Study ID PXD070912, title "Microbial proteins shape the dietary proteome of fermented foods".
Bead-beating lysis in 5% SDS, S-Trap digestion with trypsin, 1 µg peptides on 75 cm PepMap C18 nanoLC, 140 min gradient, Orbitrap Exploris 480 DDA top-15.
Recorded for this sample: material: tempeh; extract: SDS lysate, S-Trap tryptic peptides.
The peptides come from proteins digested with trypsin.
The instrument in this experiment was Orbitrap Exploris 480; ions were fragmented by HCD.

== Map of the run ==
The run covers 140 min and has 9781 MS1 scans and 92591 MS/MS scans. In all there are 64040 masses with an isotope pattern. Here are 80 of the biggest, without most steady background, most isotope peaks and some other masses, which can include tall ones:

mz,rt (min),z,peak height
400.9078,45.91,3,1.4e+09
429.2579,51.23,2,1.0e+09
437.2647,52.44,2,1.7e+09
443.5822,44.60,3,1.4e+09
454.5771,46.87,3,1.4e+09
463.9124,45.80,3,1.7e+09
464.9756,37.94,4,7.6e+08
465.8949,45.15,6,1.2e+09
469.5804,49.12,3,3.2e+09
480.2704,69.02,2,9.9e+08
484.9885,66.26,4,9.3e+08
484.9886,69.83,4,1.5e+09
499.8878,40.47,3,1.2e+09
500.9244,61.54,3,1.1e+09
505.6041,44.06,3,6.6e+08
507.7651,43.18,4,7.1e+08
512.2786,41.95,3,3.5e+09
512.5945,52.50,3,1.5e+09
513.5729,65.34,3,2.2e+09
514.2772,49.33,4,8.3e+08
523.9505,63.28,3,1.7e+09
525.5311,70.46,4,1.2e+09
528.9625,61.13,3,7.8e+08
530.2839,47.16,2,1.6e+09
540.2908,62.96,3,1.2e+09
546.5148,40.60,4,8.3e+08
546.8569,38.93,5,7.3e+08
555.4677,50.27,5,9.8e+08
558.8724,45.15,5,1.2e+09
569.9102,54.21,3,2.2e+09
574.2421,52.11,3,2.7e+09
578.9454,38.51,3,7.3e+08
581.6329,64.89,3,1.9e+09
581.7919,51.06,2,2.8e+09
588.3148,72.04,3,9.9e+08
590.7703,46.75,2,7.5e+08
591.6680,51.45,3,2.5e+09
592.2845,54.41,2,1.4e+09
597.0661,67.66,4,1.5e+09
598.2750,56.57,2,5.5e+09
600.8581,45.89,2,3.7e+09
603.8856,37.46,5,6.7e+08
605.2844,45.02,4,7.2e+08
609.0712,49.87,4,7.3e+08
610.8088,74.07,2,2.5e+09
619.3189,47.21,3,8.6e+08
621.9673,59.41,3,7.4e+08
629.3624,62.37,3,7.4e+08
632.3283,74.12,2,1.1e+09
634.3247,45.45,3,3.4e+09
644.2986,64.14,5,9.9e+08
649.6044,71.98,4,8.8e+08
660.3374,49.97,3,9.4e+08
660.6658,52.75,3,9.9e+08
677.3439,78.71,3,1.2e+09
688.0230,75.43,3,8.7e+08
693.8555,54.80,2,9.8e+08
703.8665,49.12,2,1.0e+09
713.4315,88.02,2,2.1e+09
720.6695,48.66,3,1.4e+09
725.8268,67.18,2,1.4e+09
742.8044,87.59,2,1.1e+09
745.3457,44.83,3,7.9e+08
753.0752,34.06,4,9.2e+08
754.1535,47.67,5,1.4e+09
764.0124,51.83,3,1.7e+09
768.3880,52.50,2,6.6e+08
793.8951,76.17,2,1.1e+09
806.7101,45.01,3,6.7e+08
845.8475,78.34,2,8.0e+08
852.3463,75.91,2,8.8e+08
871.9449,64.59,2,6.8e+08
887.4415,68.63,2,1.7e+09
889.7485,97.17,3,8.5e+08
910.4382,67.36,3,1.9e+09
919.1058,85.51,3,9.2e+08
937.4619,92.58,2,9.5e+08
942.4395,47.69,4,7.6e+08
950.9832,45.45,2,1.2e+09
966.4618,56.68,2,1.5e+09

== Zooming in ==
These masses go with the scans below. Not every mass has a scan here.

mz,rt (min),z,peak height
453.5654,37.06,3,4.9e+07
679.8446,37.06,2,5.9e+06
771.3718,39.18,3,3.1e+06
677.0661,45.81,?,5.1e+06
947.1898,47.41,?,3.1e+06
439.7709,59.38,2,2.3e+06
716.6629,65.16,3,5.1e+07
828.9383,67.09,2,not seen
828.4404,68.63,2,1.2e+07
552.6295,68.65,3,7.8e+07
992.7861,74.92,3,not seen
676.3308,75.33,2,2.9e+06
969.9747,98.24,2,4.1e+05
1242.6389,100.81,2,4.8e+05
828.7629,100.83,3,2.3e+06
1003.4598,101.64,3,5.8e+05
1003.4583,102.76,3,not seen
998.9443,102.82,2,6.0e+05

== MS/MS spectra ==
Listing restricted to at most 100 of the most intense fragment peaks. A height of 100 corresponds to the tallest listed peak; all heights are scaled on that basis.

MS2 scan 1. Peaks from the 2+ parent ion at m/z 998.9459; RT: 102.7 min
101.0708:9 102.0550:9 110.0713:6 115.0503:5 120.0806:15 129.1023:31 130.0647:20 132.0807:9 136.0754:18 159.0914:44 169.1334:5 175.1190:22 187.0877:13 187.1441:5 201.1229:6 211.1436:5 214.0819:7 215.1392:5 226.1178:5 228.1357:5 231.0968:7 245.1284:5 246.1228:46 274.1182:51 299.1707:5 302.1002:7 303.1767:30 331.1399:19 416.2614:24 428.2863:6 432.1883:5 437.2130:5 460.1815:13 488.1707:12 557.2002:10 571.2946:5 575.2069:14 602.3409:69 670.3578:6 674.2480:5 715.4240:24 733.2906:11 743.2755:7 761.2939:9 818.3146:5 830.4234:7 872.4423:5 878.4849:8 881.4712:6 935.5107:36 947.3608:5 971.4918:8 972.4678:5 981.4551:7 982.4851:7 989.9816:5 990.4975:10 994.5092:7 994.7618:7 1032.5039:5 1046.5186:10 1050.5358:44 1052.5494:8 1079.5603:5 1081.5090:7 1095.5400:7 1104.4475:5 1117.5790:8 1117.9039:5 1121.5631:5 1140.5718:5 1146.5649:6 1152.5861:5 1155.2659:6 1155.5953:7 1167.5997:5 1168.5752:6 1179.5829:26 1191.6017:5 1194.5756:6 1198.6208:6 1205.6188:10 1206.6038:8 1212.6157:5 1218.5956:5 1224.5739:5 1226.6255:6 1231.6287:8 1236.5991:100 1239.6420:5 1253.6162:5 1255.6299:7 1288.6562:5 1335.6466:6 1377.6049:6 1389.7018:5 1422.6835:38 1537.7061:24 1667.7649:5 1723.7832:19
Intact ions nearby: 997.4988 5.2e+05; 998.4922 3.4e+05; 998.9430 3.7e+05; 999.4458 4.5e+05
Putative IDs:
  SWGEDWGEDGYIWIQR (prob. 99%)
Fragment annotation:
m/z 175.1190: y1
m/z 303.1767: y2
m/z 416.2614: y3
m/z 602.3409: y4
m/z 715.4240: y5
m/z 878.4849: y6
m/z 935.5107: y7
m/z 1050.5358: y8
m/z 1179.5829: y9
m/z 1236.5991: y10
m/z 1422.6835: y11
m/z 1537.7061: y12
m/z 1723.7832: y14
m/z 274.1182: b2
m/z 331.1399: b3
m/z 460.1815: b4
m/z 575.2069: b5
m/z 761.2939: b6
m/z 818.3146: b7
m/z 947.3608: b8
m/z 1218.5956: y10-H2O
m/z 557.2002: b5-H2O
m/z 743.2755: b6-H2O
m/z 246.1228: a2
m/z 432.1883: a4
m/z 733.2906: a6
m/z 302.1002: int. GED
m/z 101.0708: immonium Q
m/z 102.0550: immonium E
m/z 136.0754: immonium Y
m/z 159.0914: immonium W

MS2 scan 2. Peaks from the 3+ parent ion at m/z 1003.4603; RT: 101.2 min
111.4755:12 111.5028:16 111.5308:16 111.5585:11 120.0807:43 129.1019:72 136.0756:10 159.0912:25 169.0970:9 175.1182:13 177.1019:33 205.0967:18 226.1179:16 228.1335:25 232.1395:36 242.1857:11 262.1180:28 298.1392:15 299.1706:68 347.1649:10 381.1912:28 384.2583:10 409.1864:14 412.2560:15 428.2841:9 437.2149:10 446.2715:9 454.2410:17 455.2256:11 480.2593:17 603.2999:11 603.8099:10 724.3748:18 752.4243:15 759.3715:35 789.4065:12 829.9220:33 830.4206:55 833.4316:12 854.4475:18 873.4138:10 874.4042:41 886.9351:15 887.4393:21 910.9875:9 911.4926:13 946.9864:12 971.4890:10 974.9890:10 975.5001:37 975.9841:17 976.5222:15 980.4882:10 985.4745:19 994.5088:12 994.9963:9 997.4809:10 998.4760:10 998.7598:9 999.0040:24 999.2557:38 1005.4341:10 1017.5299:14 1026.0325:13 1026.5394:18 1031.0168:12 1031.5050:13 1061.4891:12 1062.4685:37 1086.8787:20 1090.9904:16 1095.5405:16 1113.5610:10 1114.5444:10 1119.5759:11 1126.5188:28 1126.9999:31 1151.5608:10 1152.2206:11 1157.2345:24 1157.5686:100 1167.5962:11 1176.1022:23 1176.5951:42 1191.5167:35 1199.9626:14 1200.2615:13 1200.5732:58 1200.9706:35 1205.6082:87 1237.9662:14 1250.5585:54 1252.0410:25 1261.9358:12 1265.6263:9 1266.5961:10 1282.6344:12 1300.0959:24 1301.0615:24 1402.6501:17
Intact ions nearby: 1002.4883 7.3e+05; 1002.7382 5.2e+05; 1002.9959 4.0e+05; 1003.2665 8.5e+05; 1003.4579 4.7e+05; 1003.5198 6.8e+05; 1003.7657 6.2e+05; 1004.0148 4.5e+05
Putative IDs:
  GFGFVTFASENSM[+15.9949]KDAIEGMNGQNLDGR (prob. 65%)
  GFGFVTFASENSMKDAIEGM[+15.9949]NGQNLDGR (prob. 25%)
Positional isomers that this scan does not fully resolve.
Fragment annotation (first sequence):
m/z 175.1182: y1
m/z 232.1395: y2
m/z 347.1649: y3
m/z 759.3715: y7
m/z 873.4138: y8
m/z 437.2149: y8^2
m/z 1061.4891: y10
m/z 1126.9999: y21^2
m/z 205.0967: b2
m/z 262.1180: b3
m/z 409.1864: b4
m/z 1191.5167: y22-H2O^2
m/z 177.1019: a2
m/z 381.1912: a4
m/z 120.0807: immonium F
Another precursor seems to contribute: LNALKPDNRIESEGGLIETWNPNNKPFQC[+57.0215]AGVALSR/4 at m/z 1003.01, with b2 228.1335, b3 299.1706, b4 412.2560, y4 446.2715, b7 752.4243, y8 833.4316, y11 1205.6082

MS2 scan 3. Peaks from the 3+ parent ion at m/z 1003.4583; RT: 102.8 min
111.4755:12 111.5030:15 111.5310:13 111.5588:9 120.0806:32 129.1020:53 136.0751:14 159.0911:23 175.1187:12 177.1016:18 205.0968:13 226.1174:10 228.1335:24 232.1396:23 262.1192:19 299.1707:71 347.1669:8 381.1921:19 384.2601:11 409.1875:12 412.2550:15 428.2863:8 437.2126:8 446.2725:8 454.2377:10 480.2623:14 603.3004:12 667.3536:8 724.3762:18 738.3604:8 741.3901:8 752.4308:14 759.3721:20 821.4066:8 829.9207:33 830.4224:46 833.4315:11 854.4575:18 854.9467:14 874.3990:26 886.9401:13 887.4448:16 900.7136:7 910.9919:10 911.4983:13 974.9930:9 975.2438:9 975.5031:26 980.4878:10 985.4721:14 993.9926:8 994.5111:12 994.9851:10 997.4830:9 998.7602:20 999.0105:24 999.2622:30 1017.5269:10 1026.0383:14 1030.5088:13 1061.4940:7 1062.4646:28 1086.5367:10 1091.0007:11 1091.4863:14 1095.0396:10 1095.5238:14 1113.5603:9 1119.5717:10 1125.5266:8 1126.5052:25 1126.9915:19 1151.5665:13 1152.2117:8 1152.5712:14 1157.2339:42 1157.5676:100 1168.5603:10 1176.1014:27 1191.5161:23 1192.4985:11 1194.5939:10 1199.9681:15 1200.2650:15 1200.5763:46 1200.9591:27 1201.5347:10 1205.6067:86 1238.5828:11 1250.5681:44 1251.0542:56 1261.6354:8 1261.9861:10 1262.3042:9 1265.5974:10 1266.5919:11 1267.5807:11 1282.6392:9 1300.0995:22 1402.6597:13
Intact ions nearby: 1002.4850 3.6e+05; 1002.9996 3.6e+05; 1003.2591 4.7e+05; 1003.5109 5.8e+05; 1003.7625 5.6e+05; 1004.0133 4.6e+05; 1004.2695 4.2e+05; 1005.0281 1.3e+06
Putative IDs:
  GFGFVTFASENSM[+15.9949]KDAIEGMNGQNLDGR (prob. 70%)
  GFGFVTFASENSMKDAIEGM[+15.9949]NGQNLDGR (prob. 20%)
Positional isomers that this scan does not fully resolve.
Fragment annotation (first sequence):
m/z 175.1187: y1
m/z 232.1396: y2
m/z 347.1669: y3
m/z 759.3721: y7
m/z 437.2126: y8^2
m/z 1091.4863: y20^2
m/z 1126.9915: y21^2
m/z 1251.0542: y23^2
m/z 205.0968: b2
m/z 262.1192: b3
m/z 409.1875: b4
m/z 874.3990: y16-NH3^2
m/z 1191.5161: y22-H2O^2
m/z 738.3604: b7-H2O
m/z 177.1016: a2
m/z 381.1921: a4
m/z 120.0806: immonium F
Another precursor seems to contribute: LNALKPDNRIESEGGLIETWNPNNKPFQC[+57.0215]AGVALSR/4 at m/z 1003.01, with b2 228.1335, b3 299.1707, b4 412.2550, y4 446.2725, b7 752.4308, y8 833.4315, y11 1205.6067

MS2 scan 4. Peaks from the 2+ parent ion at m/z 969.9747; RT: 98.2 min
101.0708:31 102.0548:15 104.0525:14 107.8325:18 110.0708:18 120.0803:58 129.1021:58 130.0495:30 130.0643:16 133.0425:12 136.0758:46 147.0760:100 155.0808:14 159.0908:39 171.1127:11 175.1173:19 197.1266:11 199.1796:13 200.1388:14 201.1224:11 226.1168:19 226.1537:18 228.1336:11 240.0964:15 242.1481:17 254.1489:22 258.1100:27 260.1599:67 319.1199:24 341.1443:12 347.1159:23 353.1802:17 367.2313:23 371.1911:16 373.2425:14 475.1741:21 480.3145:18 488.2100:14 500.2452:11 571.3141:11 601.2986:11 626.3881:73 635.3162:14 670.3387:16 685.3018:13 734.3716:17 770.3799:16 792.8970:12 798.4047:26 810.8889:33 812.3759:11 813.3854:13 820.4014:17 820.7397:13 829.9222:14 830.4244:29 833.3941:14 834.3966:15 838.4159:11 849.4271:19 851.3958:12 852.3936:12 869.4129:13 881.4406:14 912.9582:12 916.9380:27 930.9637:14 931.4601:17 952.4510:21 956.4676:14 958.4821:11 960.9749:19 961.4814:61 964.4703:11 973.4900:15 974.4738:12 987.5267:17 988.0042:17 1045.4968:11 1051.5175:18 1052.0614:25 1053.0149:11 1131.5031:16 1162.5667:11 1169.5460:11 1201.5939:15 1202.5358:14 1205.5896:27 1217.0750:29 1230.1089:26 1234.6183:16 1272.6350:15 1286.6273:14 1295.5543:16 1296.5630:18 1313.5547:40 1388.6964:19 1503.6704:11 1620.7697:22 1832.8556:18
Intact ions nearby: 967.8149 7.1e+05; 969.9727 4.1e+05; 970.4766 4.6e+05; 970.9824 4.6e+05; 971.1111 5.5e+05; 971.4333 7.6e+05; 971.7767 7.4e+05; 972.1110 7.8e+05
Putative IDs:
  EQIFSTYSDNQPGVLIQ (prob. 90%)
Fragment annotation:
m/z 147.0760: y1
m/z 260.1599: y2
m/z 373.2425: y3
m/z 626.3881: y6
m/z 258.1100: b2
m/z 371.1911: b3
m/z 869.4129: b7
m/z 1313.5547: b11
m/z 130.0495: y1-NH3
m/z 242.1481: y2-H2O
m/z 240.0964: b2-H2O
m/z 353.1802: b3-H2O
m/z 500.2452: b4-H2O
m/z 851.3958: b7-H2O
m/z 852.3936: b7-NH3
m/z 1295.5543: b11-H2O
m/z 1296.5630: b11-NH3
m/z 102.0548: a1
m/z 960.9749: precursor-H2O^2
m/z 961.4814: precursor-NH3^2
m/z 254.1489: int. PGV
m/z 367.2313: int. PGVL
m/z 480.3145: int. PGVLI
m/z 101.0708: immonium Q
m/z 120.0803: immonium F
m/z 136.0758: immonium Y

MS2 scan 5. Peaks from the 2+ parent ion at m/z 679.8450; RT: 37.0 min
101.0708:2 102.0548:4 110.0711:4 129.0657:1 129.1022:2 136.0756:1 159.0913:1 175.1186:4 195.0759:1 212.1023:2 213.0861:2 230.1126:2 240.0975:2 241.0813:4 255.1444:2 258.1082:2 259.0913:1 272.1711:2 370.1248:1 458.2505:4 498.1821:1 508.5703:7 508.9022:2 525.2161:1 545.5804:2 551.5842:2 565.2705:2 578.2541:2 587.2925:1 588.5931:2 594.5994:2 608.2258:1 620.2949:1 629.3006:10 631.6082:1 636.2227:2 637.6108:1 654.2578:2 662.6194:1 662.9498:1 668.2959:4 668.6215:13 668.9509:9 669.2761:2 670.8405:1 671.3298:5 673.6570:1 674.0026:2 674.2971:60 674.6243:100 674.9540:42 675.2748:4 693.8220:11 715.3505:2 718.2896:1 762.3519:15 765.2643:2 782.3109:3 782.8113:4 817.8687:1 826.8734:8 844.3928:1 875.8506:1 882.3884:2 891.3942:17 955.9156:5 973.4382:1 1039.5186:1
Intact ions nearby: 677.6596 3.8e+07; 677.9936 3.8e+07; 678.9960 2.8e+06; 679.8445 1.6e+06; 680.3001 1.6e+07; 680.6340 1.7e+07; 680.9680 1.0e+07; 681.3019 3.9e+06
Putative IDs:
  YREEELHNLR (prob. 90%)
Fragment annotation:
m/z 175.1186: y1
m/z 1039.5186: y8
m/z 578.2541: b4
m/z 670.8405: precursor-H2O^2
m/z 671.3298: precursor-NH3^2
m/z 102.0548: immonium E
m/z 110.0711: immonium H
m/z 136.0756: immonium Y
Another precursor seems to contribute: QEEEHEQREEQEWPR/3 at m/z 680.30, with b2 258.1082, y2 272.1711, y3 458.2505, y4 587.2925, y5 715.3505, y6 844.3928, y7 973.4382

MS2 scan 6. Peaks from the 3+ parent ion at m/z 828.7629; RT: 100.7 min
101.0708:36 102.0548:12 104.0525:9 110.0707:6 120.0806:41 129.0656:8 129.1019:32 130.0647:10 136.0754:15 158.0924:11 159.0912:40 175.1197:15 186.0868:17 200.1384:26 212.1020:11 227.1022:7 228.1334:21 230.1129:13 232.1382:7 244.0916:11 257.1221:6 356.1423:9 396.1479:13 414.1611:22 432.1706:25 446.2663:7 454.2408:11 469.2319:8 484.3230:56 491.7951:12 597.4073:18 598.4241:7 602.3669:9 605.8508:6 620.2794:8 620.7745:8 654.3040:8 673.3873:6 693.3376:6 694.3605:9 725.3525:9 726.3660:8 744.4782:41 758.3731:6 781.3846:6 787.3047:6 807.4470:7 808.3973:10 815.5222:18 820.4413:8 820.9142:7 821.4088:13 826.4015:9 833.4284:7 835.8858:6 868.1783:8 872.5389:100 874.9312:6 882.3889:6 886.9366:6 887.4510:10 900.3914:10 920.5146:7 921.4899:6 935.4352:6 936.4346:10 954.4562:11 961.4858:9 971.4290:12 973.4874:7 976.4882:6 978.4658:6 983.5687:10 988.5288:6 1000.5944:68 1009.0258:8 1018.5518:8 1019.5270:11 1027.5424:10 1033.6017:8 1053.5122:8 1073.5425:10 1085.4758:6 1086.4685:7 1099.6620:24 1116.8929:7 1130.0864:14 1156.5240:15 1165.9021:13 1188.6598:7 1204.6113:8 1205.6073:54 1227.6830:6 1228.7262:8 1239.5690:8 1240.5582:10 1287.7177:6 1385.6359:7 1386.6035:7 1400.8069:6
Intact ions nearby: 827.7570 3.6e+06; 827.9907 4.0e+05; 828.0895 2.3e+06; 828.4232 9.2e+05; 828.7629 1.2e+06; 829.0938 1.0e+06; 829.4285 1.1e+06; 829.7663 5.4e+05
Putative IDs:
  AGDSTPEELANATQVQGAFLPIVR (prob. 99%)
Fragment annotation:
m/z 175.1197: y1
m/z 484.3230: y4
m/z 597.4073: y5
m/z 744.4782: y6
m/z 815.5222: y7
m/z 872.5389: y8
m/z 1000.5944: y9
m/z 1099.6620: y10
m/z 129.0656: b2
m/z 244.0916: b3
m/z 432.1706: b5
m/z 787.3047: b8
m/z 900.3914: b9
m/z 971.4290: b10
m/z 1085.4758: b11
m/z 1156.5240: b12
m/z 1385.6359: b14
m/z 158.0924: y1-NH3
m/z 983.5687: y9-NH3
m/z 605.8508: y11-NH3^2
m/z 1018.5518: y19-NH3^2
m/z 414.1611: b5-H2O
m/z 882.3889: b9-H2O
m/z 1239.5690: b13-H2O
m/z 101.0708: a2
m/z 186.0868: int. AN
m/z 200.1384: int. QV-CO
m/z 212.1020: int. TQ-H2O
m/z 227.1022: int. PE
m/z 228.1334: int. QV
m/z 230.1129: int. TQ
m/z 257.1221: int. ANA
m/z 356.1423: int. PEE
m/z 469.2319: int. PEEL
m/z 102.0548: immonium E
m/z 120.0806: immonium F

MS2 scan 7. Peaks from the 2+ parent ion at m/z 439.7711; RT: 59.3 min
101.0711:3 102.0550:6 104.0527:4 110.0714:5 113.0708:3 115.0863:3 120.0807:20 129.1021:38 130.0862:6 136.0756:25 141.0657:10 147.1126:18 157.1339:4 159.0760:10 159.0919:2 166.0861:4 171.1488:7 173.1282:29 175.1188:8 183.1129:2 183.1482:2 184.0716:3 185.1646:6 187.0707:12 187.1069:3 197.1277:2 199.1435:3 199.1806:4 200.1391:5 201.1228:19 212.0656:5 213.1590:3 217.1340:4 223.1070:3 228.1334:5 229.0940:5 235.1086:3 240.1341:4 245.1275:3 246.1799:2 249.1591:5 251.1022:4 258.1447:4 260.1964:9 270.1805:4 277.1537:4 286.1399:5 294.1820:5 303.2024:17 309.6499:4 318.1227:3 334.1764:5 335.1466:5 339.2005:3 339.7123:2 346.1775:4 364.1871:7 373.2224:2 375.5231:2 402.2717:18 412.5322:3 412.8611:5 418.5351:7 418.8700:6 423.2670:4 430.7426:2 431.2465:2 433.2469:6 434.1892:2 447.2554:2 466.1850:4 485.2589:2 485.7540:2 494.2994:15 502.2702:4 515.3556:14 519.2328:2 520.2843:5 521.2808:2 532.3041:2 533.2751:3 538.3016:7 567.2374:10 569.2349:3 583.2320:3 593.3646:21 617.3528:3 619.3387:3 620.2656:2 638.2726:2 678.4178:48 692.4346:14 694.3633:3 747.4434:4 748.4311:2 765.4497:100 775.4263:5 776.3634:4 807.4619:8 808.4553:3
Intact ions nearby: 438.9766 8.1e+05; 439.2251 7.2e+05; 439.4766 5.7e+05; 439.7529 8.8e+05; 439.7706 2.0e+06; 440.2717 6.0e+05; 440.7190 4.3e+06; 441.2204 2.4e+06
Putative IDs:
  ISYLVGVK (prob. 98%)
Fragment annotation:
m/z 147.1126: y1
m/z 246.1799: y2
m/z 303.2024: y3
m/z 402.2717: y4
m/z 515.3556: y5
m/z 678.4178: y6
m/z 339.7123: y6^2
m/z 765.4497: y7
m/z 201.1228: b2
m/z 364.1871: b3
m/z 129.1021: y1-H2O
m/z 130.0862: y1-NH3
m/z 747.4434: y7-H2O
m/z 183.1129: b2-H2O
m/z 346.1775: b3-H2O
m/z 173.1282: a2
m/z 185.1646: int. LV-CO
m/z 213.1590: int. LV
m/z 223.1070: int. SY-CO
m/z 249.1591: int. YL-CO
m/z 251.1022: int. SY
m/z 270.1805: int. LVG
m/z 277.1537: int. YL
m/z 433.2469: int. YLVG
m/z 136.0756: immonium Y

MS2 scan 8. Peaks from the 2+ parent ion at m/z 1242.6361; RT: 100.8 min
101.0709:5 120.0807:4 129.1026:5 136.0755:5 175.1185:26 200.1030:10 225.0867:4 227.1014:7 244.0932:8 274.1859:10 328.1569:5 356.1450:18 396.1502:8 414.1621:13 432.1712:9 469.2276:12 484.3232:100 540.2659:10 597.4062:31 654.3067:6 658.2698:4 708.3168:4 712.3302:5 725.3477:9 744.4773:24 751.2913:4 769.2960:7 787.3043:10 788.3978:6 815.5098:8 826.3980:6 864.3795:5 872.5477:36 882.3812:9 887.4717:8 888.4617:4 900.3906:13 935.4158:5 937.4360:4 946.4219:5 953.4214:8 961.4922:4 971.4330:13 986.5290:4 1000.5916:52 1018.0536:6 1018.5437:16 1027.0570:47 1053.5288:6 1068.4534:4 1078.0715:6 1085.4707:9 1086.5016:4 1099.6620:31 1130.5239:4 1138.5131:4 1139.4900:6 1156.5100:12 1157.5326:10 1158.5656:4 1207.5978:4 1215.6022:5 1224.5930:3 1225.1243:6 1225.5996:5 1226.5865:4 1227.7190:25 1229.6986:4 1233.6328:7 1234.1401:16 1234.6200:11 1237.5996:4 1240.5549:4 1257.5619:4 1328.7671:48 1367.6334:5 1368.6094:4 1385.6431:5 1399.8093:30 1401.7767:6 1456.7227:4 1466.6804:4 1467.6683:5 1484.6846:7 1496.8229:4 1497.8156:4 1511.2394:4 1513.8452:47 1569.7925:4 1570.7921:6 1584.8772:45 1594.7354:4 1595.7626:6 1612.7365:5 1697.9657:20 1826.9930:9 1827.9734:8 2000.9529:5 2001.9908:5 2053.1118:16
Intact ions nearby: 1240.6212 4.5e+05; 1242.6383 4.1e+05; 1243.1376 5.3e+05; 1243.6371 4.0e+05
The same neutral mass as scan 6, at another charge and at about the same time. Shared peaks include that scan's y1, y4, y5, y6, y7, y8, y9 and y10.
Putative IDs:
  AGDSTPEELANATQVQGAFLPIVR (prob. 99%)
Fragment annotation:
m/z 175.1185: y1
m/z 274.1859: y2
m/z 484.3232: y4
m/z 597.4062: y5
m/z 744.4773: y6
m/z 815.5098: y7
m/z 872.5477: y8
m/z 1000.5916: y9
m/z 1099.6620: y10
m/z 1227.7190: y11
m/z 1328.7671: y12
m/z 1399.8093: y13
m/z 1513.8452: y14
m/z 1584.8772: y15
m/z 1697.9657: y16
m/z 1826.9930: y17
m/z 2053.1118: y19
m/z 1027.0570: y19^2
m/z 244.0932: b3
m/z 432.1712: b5
m/z 658.2698: b7
m/z 787.3043: b8
m/z 900.3906: b9
m/z 971.4330: b10
m/z 1085.4707: b11
m/z 1156.5100: b12
m/z 1257.5619: b13
m/z 1484.6846: b15
m/z 1612.7365: b16
m/z 2000.9529: b20
m/z 1496.8229: y14-NH3
m/z 1018.0536: y19-H2O^2
m/z 1018.5437: y19-NH3^2
m/z 414.1621: b5-H2O
m/z 769.2960: b8-H2O
m/z 882.3812: b9-H2O
m/z 953.4214: b10-H2O
m/z 1068.4534: b11-NH3
m/z 1138.5131: b12-H2O
m/z 1139.4900: b12-NH3
m/z 1368.6094: b14-NH3
m/z 1466.6804: b15-H2O
m/z 1467.6683: b15-NH3
m/z 1594.7354: b16-H2O
m/z 101.0709: a2
m/z 1233.6328: precursor-H2O^2
m/z 1234.1401: precursor-NH3^2
m/z 227.1014: int. PE
m/z 356.1450: int. PEE
m/z 469.2276: int. PEEL
m/z 540.2659: int. PEELA
m/z 654.3067: int. PEELAN
m/z 120.0807: immonium F
m/z 1497.8156: y14-NH3 13C

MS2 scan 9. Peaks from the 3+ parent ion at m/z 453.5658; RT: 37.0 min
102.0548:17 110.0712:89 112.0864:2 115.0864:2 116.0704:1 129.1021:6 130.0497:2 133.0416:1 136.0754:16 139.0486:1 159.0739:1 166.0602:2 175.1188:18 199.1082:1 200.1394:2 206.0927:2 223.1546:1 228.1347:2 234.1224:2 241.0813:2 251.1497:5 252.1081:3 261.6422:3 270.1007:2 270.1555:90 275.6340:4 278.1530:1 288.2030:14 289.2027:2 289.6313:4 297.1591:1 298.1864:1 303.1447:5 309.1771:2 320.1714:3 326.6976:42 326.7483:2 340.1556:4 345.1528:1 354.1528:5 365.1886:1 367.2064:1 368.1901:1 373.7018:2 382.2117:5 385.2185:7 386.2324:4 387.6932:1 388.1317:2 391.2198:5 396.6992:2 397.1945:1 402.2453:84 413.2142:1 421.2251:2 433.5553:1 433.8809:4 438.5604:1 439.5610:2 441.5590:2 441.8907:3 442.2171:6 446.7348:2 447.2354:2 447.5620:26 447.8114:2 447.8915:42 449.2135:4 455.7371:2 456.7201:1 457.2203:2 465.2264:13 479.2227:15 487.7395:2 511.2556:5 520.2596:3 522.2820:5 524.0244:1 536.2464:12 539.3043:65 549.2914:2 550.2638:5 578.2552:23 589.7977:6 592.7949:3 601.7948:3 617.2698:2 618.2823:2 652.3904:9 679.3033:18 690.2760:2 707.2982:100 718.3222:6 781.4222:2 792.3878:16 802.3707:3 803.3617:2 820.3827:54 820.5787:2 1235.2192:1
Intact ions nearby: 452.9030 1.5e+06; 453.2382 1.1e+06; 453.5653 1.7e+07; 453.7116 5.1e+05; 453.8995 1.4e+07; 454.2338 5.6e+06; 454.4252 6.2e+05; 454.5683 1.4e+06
Putative IDs:
  YREEELHNLR (prob. 99%)
Fragment annotation:
m/z 175.1188: y1
m/z 288.2030: y2
m/z 402.2453: y3
m/z 539.3043: y4
m/z 270.1555: y4^2
m/z 652.3904: y5
m/z 326.6976: y5^2
m/z 391.2198: y6^2
m/z 455.7371: y7^2
m/z 520.2596: y8^2
m/z 320.1714: b2
m/z 449.2135: b3
m/z 578.2552: b4
m/z 289.6313: b4^2
m/z 707.2982: b5
m/z 354.1528: b5^2
m/z 820.3827: b6
m/z 479.2227: b7^2
m/z 536.2464: b8^2
m/z 385.2185: y3-NH3
m/z 522.2820: y4-NH3
m/z 261.6422: y4-NH3^2
m/z 382.2117: y6-H2O^2
m/z 446.7348: y7-H2O^2
m/z 511.2556: y8-H2O^2
m/z 589.7977: y9-NH3^2
m/z 303.1447: b2-NH3
m/z 690.2760: b5-NH3
m/z 802.3707: b6-H2O
m/z 803.3617: b6-NH3
m/z 550.2638: a4
m/z 679.3033: a5
m/z 792.3878: a6
m/z 447.5620: precursor-H2O^3
m/z 447.8915: precursor-NH3^3
m/z 200.1394: int. NL-CO
m/z 223.1546: int. LH-CO
m/z 228.1347: int. NL
m/z 251.1497: int. LH
m/z 252.1081: int. HN
m/z 388.1317: int. EEE
m/z 102.0548: immonium E
m/z 110.0712: immonium H
m/z 112.0864: immonium R-NH3
m/z 136.0754: immonium Y
m/z 447.2354: y7-H2O^2 13C

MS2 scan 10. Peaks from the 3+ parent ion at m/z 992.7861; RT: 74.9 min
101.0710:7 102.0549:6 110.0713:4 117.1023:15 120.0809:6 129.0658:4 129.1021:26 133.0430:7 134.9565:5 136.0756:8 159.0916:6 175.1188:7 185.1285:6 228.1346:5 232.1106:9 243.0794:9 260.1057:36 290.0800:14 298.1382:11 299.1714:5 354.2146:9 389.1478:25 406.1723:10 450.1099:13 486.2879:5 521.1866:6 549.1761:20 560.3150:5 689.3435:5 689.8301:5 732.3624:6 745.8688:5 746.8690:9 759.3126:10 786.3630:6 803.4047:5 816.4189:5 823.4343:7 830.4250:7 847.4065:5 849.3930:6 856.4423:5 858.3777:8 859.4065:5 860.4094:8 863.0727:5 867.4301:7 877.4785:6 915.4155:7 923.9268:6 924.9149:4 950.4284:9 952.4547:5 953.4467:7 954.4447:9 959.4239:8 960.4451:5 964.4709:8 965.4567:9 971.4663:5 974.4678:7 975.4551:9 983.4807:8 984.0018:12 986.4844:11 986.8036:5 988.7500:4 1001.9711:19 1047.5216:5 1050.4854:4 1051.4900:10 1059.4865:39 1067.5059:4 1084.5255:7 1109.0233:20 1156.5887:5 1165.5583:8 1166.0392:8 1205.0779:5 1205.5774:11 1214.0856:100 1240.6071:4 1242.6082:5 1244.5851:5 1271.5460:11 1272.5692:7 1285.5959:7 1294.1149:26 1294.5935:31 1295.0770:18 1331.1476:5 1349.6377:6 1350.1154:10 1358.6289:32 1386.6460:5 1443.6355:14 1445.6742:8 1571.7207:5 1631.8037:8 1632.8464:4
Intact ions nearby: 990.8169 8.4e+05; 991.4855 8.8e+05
Putative IDs:
  VC[+57.0215]EC[+57.0215]PLVDGVQFKGDGYTTC[+57.0215]EASGLGR isolated at M+1 (prob. 99%)
Fragment annotation:
m/z 175.1188: y1
m/z 560.3150: y6
m/z 849.3930: y8
m/z 950.4284: y9
m/z 1051.4900: y10
m/z 1271.5460: y12
m/z 1443.6355: y14
m/z 1571.7207: y15
m/z 786.3630: y15^2
m/z 923.9268: y17^2
m/z 1001.9711: y19^2
m/z 1059.4865: y20^2
m/z 1109.0233: y21^2
m/z 1165.5583: y22^2
m/z 1214.0856: y23^2
m/z 1294.1149: y24^2
m/z 863.0727: y24^3
m/z 1358.6289: y25^2
m/z 959.4239: y26^3
m/z 260.1057: b2
m/z 389.1478: b3
m/z 549.1761: b4
m/z 759.3126: b6
m/z 858.3777: b7
m/z 915.4155: y17-NH3^2
m/z 964.4709: y18-H2O^2
m/z 1050.4854: y20-H2O^2
m/z 1205.0779: y23-H2O^2
m/z 1205.5774: y23-NH3^2
m/z 1285.5959: y24-NH3^2
m/z 1349.6377: y25-H2O^2
m/z 1350.1154: y25-NH3^2
m/z 232.1106: a2
m/z 521.1866: a4
m/z 228.1346: int. VQ
m/z 290.0800: int. C[+57.0215]E
m/z 450.1099: int. C[+57.0215]EC[+57.0215]
m/z 101.0710: immonium Q
m/z 102.0549: immonium E
m/z 120.0809: immonium F
m/z 133.0430: immonium C(cam)
m/z 136.0756: immonium Y

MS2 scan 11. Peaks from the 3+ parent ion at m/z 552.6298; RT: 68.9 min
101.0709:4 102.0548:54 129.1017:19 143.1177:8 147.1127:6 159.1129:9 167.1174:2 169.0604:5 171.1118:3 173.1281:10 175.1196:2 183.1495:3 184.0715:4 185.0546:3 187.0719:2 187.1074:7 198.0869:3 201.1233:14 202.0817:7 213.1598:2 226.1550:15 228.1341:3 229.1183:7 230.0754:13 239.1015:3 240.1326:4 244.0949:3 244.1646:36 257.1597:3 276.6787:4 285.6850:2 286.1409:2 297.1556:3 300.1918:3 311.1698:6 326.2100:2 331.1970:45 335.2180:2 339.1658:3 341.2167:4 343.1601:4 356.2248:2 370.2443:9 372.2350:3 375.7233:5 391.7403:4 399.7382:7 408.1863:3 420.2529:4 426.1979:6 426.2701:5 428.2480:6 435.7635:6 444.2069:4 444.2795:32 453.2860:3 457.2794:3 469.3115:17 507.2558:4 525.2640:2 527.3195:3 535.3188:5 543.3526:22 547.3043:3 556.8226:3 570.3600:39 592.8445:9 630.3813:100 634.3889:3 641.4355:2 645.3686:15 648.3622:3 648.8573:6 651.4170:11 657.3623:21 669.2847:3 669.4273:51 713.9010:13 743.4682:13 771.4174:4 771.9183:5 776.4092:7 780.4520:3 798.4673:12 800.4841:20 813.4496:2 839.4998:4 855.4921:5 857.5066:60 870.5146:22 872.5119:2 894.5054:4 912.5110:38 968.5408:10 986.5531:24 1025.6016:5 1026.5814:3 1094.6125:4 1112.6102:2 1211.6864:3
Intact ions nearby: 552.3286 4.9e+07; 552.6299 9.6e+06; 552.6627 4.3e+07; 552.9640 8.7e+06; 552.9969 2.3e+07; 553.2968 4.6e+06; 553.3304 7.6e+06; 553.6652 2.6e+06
Putative IDs:
  NDLENSLPKPYLPR (prob. 90%)
Fragment annotation:
m/z 175.1196: y1
m/z 645.3686: y5
m/z 870.5146: y7
m/z 435.7635: y7^2
m/z 592.8445: y10^2
m/z 657.3623: y11^2
m/z 713.9010: y12^2
m/z 771.4174: y13^2
m/z 230.0754: b2
m/z 343.1601: b3
m/z 648.3622: y11-H2O^2
m/z 648.8573: y11-NH3^2
m/z 202.0817: a2
m/z 102.0548: immonium E
m/z 771.9183: y13^2 13C
Another precursor seems to contribute: KQIVTVEGGLSVISPK/3 at m/z 552.33, with y1 147.1127, y2 244.1646, b2 257.1597, y3 331.1970, b3 370.2443, y4 444.2795, b4 469.3115, y5 543.3526, b5 570.3600, y6 630.3813, b6 669.4273, y7 743.4682, b7 798.4673, y8 800.4841, b8 855.4921, y9 857.5066, b9 912.5110, y10 986.5531, b10 1025.6016

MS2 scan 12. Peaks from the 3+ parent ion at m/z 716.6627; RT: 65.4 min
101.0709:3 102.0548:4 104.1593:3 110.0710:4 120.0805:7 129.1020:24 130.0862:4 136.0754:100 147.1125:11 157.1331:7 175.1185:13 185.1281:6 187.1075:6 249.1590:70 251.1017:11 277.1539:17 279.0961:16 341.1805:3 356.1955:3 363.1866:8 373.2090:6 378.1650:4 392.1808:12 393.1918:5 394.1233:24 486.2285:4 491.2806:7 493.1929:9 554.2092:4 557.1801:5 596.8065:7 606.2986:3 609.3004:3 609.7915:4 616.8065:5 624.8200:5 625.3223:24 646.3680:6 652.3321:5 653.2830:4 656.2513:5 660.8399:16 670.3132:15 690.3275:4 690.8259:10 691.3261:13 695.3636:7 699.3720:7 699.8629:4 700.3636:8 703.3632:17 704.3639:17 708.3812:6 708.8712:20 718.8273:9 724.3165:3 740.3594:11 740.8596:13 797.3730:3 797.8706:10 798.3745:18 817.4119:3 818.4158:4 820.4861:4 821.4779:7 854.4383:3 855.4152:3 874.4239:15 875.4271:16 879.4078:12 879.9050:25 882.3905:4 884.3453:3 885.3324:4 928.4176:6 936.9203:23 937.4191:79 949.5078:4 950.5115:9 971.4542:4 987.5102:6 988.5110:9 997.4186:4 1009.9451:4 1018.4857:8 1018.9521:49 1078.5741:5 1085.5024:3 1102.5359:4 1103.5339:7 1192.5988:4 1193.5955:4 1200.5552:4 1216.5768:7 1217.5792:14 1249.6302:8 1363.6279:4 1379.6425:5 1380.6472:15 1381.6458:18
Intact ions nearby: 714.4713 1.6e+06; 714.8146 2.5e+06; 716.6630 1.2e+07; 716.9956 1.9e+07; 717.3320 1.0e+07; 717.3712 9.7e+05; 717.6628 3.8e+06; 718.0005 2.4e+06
Putative IDs:
  IYDYDVYNDLGNPDKSEK (prob. 99%)
Fragment annotation:
m/z 147.1125: y1
m/z 363.1866: y3
m/z 491.2806: y4
m/z 703.3632: y6
m/z 874.4239: y8
m/z 987.5102: y9
m/z 1102.5359: y10
m/z 1216.5768: y11
m/z 1379.6425: y12
m/z 690.3275: y12^2
m/z 797.3730: y14^2
m/z 277.1539: b2
m/z 392.1808: b3
m/z 936.9203: b16^2
m/z 129.1020: y1-H2O
m/z 130.0862: y1-NH3
m/z 1085.5024: y10-NH3
m/z 249.1590: a2
m/z 341.1805: int. PDK
m/z 378.1650: int. YDV
m/z 394.1233: int. DYD
m/z 493.1929: int. DYDV
m/z 102.0548: immonium E
m/z 136.0754: immonium Y
m/z 875.4271: y8 13C

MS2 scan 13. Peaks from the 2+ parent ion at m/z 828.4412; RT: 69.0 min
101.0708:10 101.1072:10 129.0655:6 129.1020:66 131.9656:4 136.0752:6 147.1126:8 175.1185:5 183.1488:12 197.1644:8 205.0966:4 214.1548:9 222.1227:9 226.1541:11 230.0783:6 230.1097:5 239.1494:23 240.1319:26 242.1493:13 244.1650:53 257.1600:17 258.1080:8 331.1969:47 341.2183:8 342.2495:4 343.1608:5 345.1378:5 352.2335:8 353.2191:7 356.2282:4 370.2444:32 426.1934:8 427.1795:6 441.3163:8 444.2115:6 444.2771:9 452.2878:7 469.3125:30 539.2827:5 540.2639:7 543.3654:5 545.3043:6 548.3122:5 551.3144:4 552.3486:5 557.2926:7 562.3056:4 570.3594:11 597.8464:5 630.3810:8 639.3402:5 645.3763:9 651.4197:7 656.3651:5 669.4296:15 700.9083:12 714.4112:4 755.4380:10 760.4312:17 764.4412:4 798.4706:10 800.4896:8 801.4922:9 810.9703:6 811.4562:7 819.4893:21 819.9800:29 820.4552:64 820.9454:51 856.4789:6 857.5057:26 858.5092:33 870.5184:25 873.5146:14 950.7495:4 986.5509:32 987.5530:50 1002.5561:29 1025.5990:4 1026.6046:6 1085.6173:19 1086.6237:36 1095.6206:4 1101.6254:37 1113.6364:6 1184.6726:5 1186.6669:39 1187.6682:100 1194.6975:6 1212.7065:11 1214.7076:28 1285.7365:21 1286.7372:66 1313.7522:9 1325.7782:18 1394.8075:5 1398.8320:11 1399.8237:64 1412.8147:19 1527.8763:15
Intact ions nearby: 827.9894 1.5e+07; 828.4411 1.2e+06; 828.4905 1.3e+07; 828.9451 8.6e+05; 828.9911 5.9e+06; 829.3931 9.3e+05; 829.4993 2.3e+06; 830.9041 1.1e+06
The same neutral mass as scan 11, in a different charge state and at about the same time. Shared peaks include scan 11's b2, b3, y1, y5 and y7.
Putative IDs:
  NDLENSLPKPYLPR (prob. 90%)
Fragment annotation:
m/z 175.1185: y1
m/z 548.3122: y4
m/z 645.3763: y5
m/z 870.5184: y7
m/z 1184.6726: y10
m/z 230.0783: b2
m/z 343.1608: b3
m/z 101.1072: immonium K
m/z 136.0752: immonium Y
Another precursor seems to contribute: KQIVTVEGGLSVISPK/2 at m/z 827.99, with y1 147.1126, y2 244.1650, b2 257.1600, y3 331.1969, b3 370.2444, b4 469.3125, b5 570.3594, y6 630.3810, b6 669.4296, b7 798.4706, y8 800.4896, y9 857.5057, y10 986.5509, b10 1025.5990, y11 1085.6173, y12 1186.6669, y13 1285.7365

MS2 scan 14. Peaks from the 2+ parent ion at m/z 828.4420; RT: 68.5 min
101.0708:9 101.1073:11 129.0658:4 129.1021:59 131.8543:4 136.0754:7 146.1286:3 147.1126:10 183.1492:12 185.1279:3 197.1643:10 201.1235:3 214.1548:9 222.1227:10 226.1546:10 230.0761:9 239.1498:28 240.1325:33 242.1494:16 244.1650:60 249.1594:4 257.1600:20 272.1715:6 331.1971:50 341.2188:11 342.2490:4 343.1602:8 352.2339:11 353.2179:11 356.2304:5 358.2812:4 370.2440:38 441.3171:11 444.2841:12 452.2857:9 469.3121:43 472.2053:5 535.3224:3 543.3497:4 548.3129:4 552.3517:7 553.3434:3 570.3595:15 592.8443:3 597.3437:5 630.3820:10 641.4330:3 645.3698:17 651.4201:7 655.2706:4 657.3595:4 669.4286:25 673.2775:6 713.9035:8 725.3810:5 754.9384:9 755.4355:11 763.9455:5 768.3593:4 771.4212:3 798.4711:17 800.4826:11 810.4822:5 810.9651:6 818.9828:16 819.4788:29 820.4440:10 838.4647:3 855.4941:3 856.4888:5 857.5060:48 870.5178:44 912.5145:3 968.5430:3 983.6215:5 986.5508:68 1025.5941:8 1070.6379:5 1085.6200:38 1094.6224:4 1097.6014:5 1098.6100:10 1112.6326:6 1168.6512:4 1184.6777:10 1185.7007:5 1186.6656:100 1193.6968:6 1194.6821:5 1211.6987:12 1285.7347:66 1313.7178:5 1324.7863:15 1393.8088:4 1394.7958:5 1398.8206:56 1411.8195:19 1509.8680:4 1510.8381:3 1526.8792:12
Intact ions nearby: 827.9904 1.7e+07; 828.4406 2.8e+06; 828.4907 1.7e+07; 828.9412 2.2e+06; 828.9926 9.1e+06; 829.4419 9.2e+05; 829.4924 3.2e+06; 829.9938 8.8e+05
The same precursor as scan 13 and at about the same time. The peaks in common include that scan's b2, b3, y4, y5, y7 and y10.
Putative IDs:
  NDLENSLPKPYLPR (prob. 90%)
Fragment annotation:
m/z 272.1715: y2
m/z 548.3129: y4
m/z 645.3698: y5
m/z 870.5178: y7
m/z 1070.6379: y9
m/z 1184.6777: y10
m/z 592.8443: y10^2
m/z 1313.7178: y11
m/z 657.3595: y11^2
m/z 713.9035: y12^2
m/z 771.4212: y13^2
m/z 230.0761: b2
m/z 343.1602: b3
m/z 472.2053: b4
m/z 673.2775: b6
m/z 655.2706: b6-H2O
m/z 768.3593: b7-H2O
m/z 101.1073: immonium K
m/z 136.0754: immonium Y
Another precursor seems to contribute: KQIVTVEGGLSVISPK/2 at m/z 827.99, with y1 147.1126, y2 244.1650, b2 257.1600, y3 331.1971, b3 370.2440, y4 444.2841, b4 469.3121, y5 543.3497, b5 570.3595, y6 630.3820, b6 669.4286, b7 798.4711, y8 800.4826, b8 855.4941, y9 857.5060, b9 912.5145, y10 986.5508, b10 1025.5941, y11 1085.6200, b11 1112.6326, y12 1186.6656, b12 1211.6987, y13 1285.7347, b13 1324.7863, y14 1398.8206, b14 1411.8195, y15 1526.8792

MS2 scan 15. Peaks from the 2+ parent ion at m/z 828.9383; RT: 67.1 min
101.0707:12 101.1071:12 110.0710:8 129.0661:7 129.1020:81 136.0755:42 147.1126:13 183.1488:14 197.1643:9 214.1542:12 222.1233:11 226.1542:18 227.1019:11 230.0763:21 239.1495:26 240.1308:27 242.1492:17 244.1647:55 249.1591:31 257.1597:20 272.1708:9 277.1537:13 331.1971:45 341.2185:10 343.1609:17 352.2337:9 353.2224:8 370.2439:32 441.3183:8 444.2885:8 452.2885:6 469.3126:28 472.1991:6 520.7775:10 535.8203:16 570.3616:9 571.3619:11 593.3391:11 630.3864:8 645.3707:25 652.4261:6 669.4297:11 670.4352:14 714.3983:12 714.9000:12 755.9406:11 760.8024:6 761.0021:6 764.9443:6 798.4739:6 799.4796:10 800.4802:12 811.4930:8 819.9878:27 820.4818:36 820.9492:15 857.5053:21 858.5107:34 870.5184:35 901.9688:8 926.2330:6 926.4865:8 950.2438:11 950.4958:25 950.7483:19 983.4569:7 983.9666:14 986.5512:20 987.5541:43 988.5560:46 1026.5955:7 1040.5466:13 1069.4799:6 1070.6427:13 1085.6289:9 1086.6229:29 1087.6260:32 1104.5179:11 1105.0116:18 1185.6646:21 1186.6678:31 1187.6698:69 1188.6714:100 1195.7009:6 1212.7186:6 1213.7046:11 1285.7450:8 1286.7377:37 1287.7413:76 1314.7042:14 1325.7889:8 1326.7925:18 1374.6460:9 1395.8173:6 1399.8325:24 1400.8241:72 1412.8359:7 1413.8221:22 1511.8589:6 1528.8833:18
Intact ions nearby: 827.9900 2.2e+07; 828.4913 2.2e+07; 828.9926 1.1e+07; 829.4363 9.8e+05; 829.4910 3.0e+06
Compared with scan 14, the neutral mass is about 0.99 Da heavier. Recurring here: that scan's b2, b3, b4, y2, y5, y7 and y9. Shifted by that mass, divided by the ion's charge: that scan's y10 to 1185.6646, y10^2 to 593.3391, y11 to 1314.7042, y12^2 to 714.3983.
Putative IDs:
  NDLEN[+0.9840]SLPKPYLPR (prob. 60%)
Fragment annotation:
m/z 272.1708: y2
m/z 645.3707: y5
m/z 870.5184: y7
m/z 1070.6427: y9
m/z 535.8203: y9^2
m/z 1185.6646: y10
m/z 593.3391: y10^2
m/z 1314.7042: y11
m/z 714.3983: y12^2
m/z 230.0763: b2
m/z 343.1609: b3
m/z 472.1991: b4
m/z 101.1071: immonium K
m/z 136.0755: immonium Y
m/z 714.9000: y12^2 13C
m/z 1186.6678: y10 13C

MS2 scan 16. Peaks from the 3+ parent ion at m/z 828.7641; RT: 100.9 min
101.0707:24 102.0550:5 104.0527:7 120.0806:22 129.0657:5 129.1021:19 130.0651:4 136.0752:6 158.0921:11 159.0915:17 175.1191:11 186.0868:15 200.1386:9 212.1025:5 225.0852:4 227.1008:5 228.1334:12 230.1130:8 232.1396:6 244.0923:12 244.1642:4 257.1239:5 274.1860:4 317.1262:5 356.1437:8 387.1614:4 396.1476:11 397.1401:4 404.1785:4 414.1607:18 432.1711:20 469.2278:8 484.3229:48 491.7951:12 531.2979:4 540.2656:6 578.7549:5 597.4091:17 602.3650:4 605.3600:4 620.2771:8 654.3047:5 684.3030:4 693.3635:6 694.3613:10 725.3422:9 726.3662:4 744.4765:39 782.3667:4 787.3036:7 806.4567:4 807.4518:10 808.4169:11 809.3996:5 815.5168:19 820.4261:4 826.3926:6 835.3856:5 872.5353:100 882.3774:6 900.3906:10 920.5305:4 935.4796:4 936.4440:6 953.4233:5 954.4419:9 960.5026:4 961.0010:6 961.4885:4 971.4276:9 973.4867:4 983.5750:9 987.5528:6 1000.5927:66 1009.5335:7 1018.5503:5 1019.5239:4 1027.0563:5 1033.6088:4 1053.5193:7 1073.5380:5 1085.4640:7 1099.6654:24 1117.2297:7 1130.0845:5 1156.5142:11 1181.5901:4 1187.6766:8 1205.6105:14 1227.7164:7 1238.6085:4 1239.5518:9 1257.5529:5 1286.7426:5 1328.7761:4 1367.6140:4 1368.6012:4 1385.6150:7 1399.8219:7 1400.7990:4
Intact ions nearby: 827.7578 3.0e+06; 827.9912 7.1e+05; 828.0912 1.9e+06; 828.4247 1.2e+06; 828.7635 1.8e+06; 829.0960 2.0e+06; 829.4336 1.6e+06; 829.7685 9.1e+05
The same precursor as scan 6 and at about the same time. The peaks in common include scan 6's y1, y4, y5, y6, y7, y8, y9 and y10.
Putative IDs:
  AGDSTPEELANATQVQGAFLPIVR (prob. 99%)
Fragment annotation:
m/z 175.1191: y1
m/z 274.1860: y2
m/z 484.3229: y4
m/z 597.4091: y5
m/z 744.4765: y6
m/z 815.5168: y7
m/z 872.5353: y8
m/z 1000.5927: y9
m/z 1099.6654: y10
m/z 1227.7164: y11
m/z 1328.7761: y12
m/z 1399.8219: y13
m/z 1027.0563: y19^2
m/z 129.0657: b2
m/z 244.0923: b3
m/z 432.1711: b5
m/z 787.3036: b8
m/z 900.3906: b9
m/z 971.4276: b10
m/z 1085.4640: b11
m/z 1156.5142: b12
m/z 1257.5529: b13
m/z 1385.6150: b14
m/z 158.0921: y1-NH3
m/z 983.5750: y9-NH3
m/z 1018.5503: y19-NH3^2
m/z 414.1607: b5-H2O
m/z 882.3774: b9-H2O
m/z 953.4233: b10-H2O
m/z 1239.5518: b13-H2O
m/z 1367.6140: b14-H2O
m/z 1368.6012: b14-NH3
m/z 101.0707: a2
m/z 404.1785: a5
m/z 186.0868: int. AN
m/z 200.1386: int. QV-CO
m/z 212.1025: int. TQ-H2O
m/z 227.1008: int. PE
m/z 228.1334: int. QV
m/z 230.1130: int. TQ
m/z 257.1239: int. ANA
m/z 356.1437: int. PEE
m/z 469.2278: int. PEEL
m/z 540.2656: int. PEELA
m/z 654.3047: int. PEELAN
m/z 102.0550: immonium E
m/z 120.0806: immonium F

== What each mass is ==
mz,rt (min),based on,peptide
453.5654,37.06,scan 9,YREEELHNLR
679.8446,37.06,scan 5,YREEELHNLR
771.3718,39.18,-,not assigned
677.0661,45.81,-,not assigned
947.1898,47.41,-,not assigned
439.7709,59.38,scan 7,ISYLVGVK
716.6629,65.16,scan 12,IYDYDVYNDLGNPDKSEK
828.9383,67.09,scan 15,NDLEN[+0.9840]SLPKPYLPR (uncertain)
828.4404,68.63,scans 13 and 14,NDLENSLPKPYLPR
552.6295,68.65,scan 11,NDLENSLPKPYLPR
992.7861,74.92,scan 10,VC[+57.0215]EC[+57.0215]PLVDGVQFKGDGYTTC[+57.0215]EASGLGR isolated at M+1
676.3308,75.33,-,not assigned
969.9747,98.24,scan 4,EQIFSTYSDNQPGVLIQ
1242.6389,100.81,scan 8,AGDSTPEELANATQVQGAFLPIVR
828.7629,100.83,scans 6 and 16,AGDSTPEELANATQVQGAFLPIVR
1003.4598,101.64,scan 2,GFGFVTFASENSM[+15.9949]KDAIEGMNGQNLDGR (site uncertain)
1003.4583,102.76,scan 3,GFGFVTFASENSM[+15.9949]KDAIEGMNGQNLDGR (site uncertain)
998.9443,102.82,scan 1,SWGEDWGEDGYIWIQR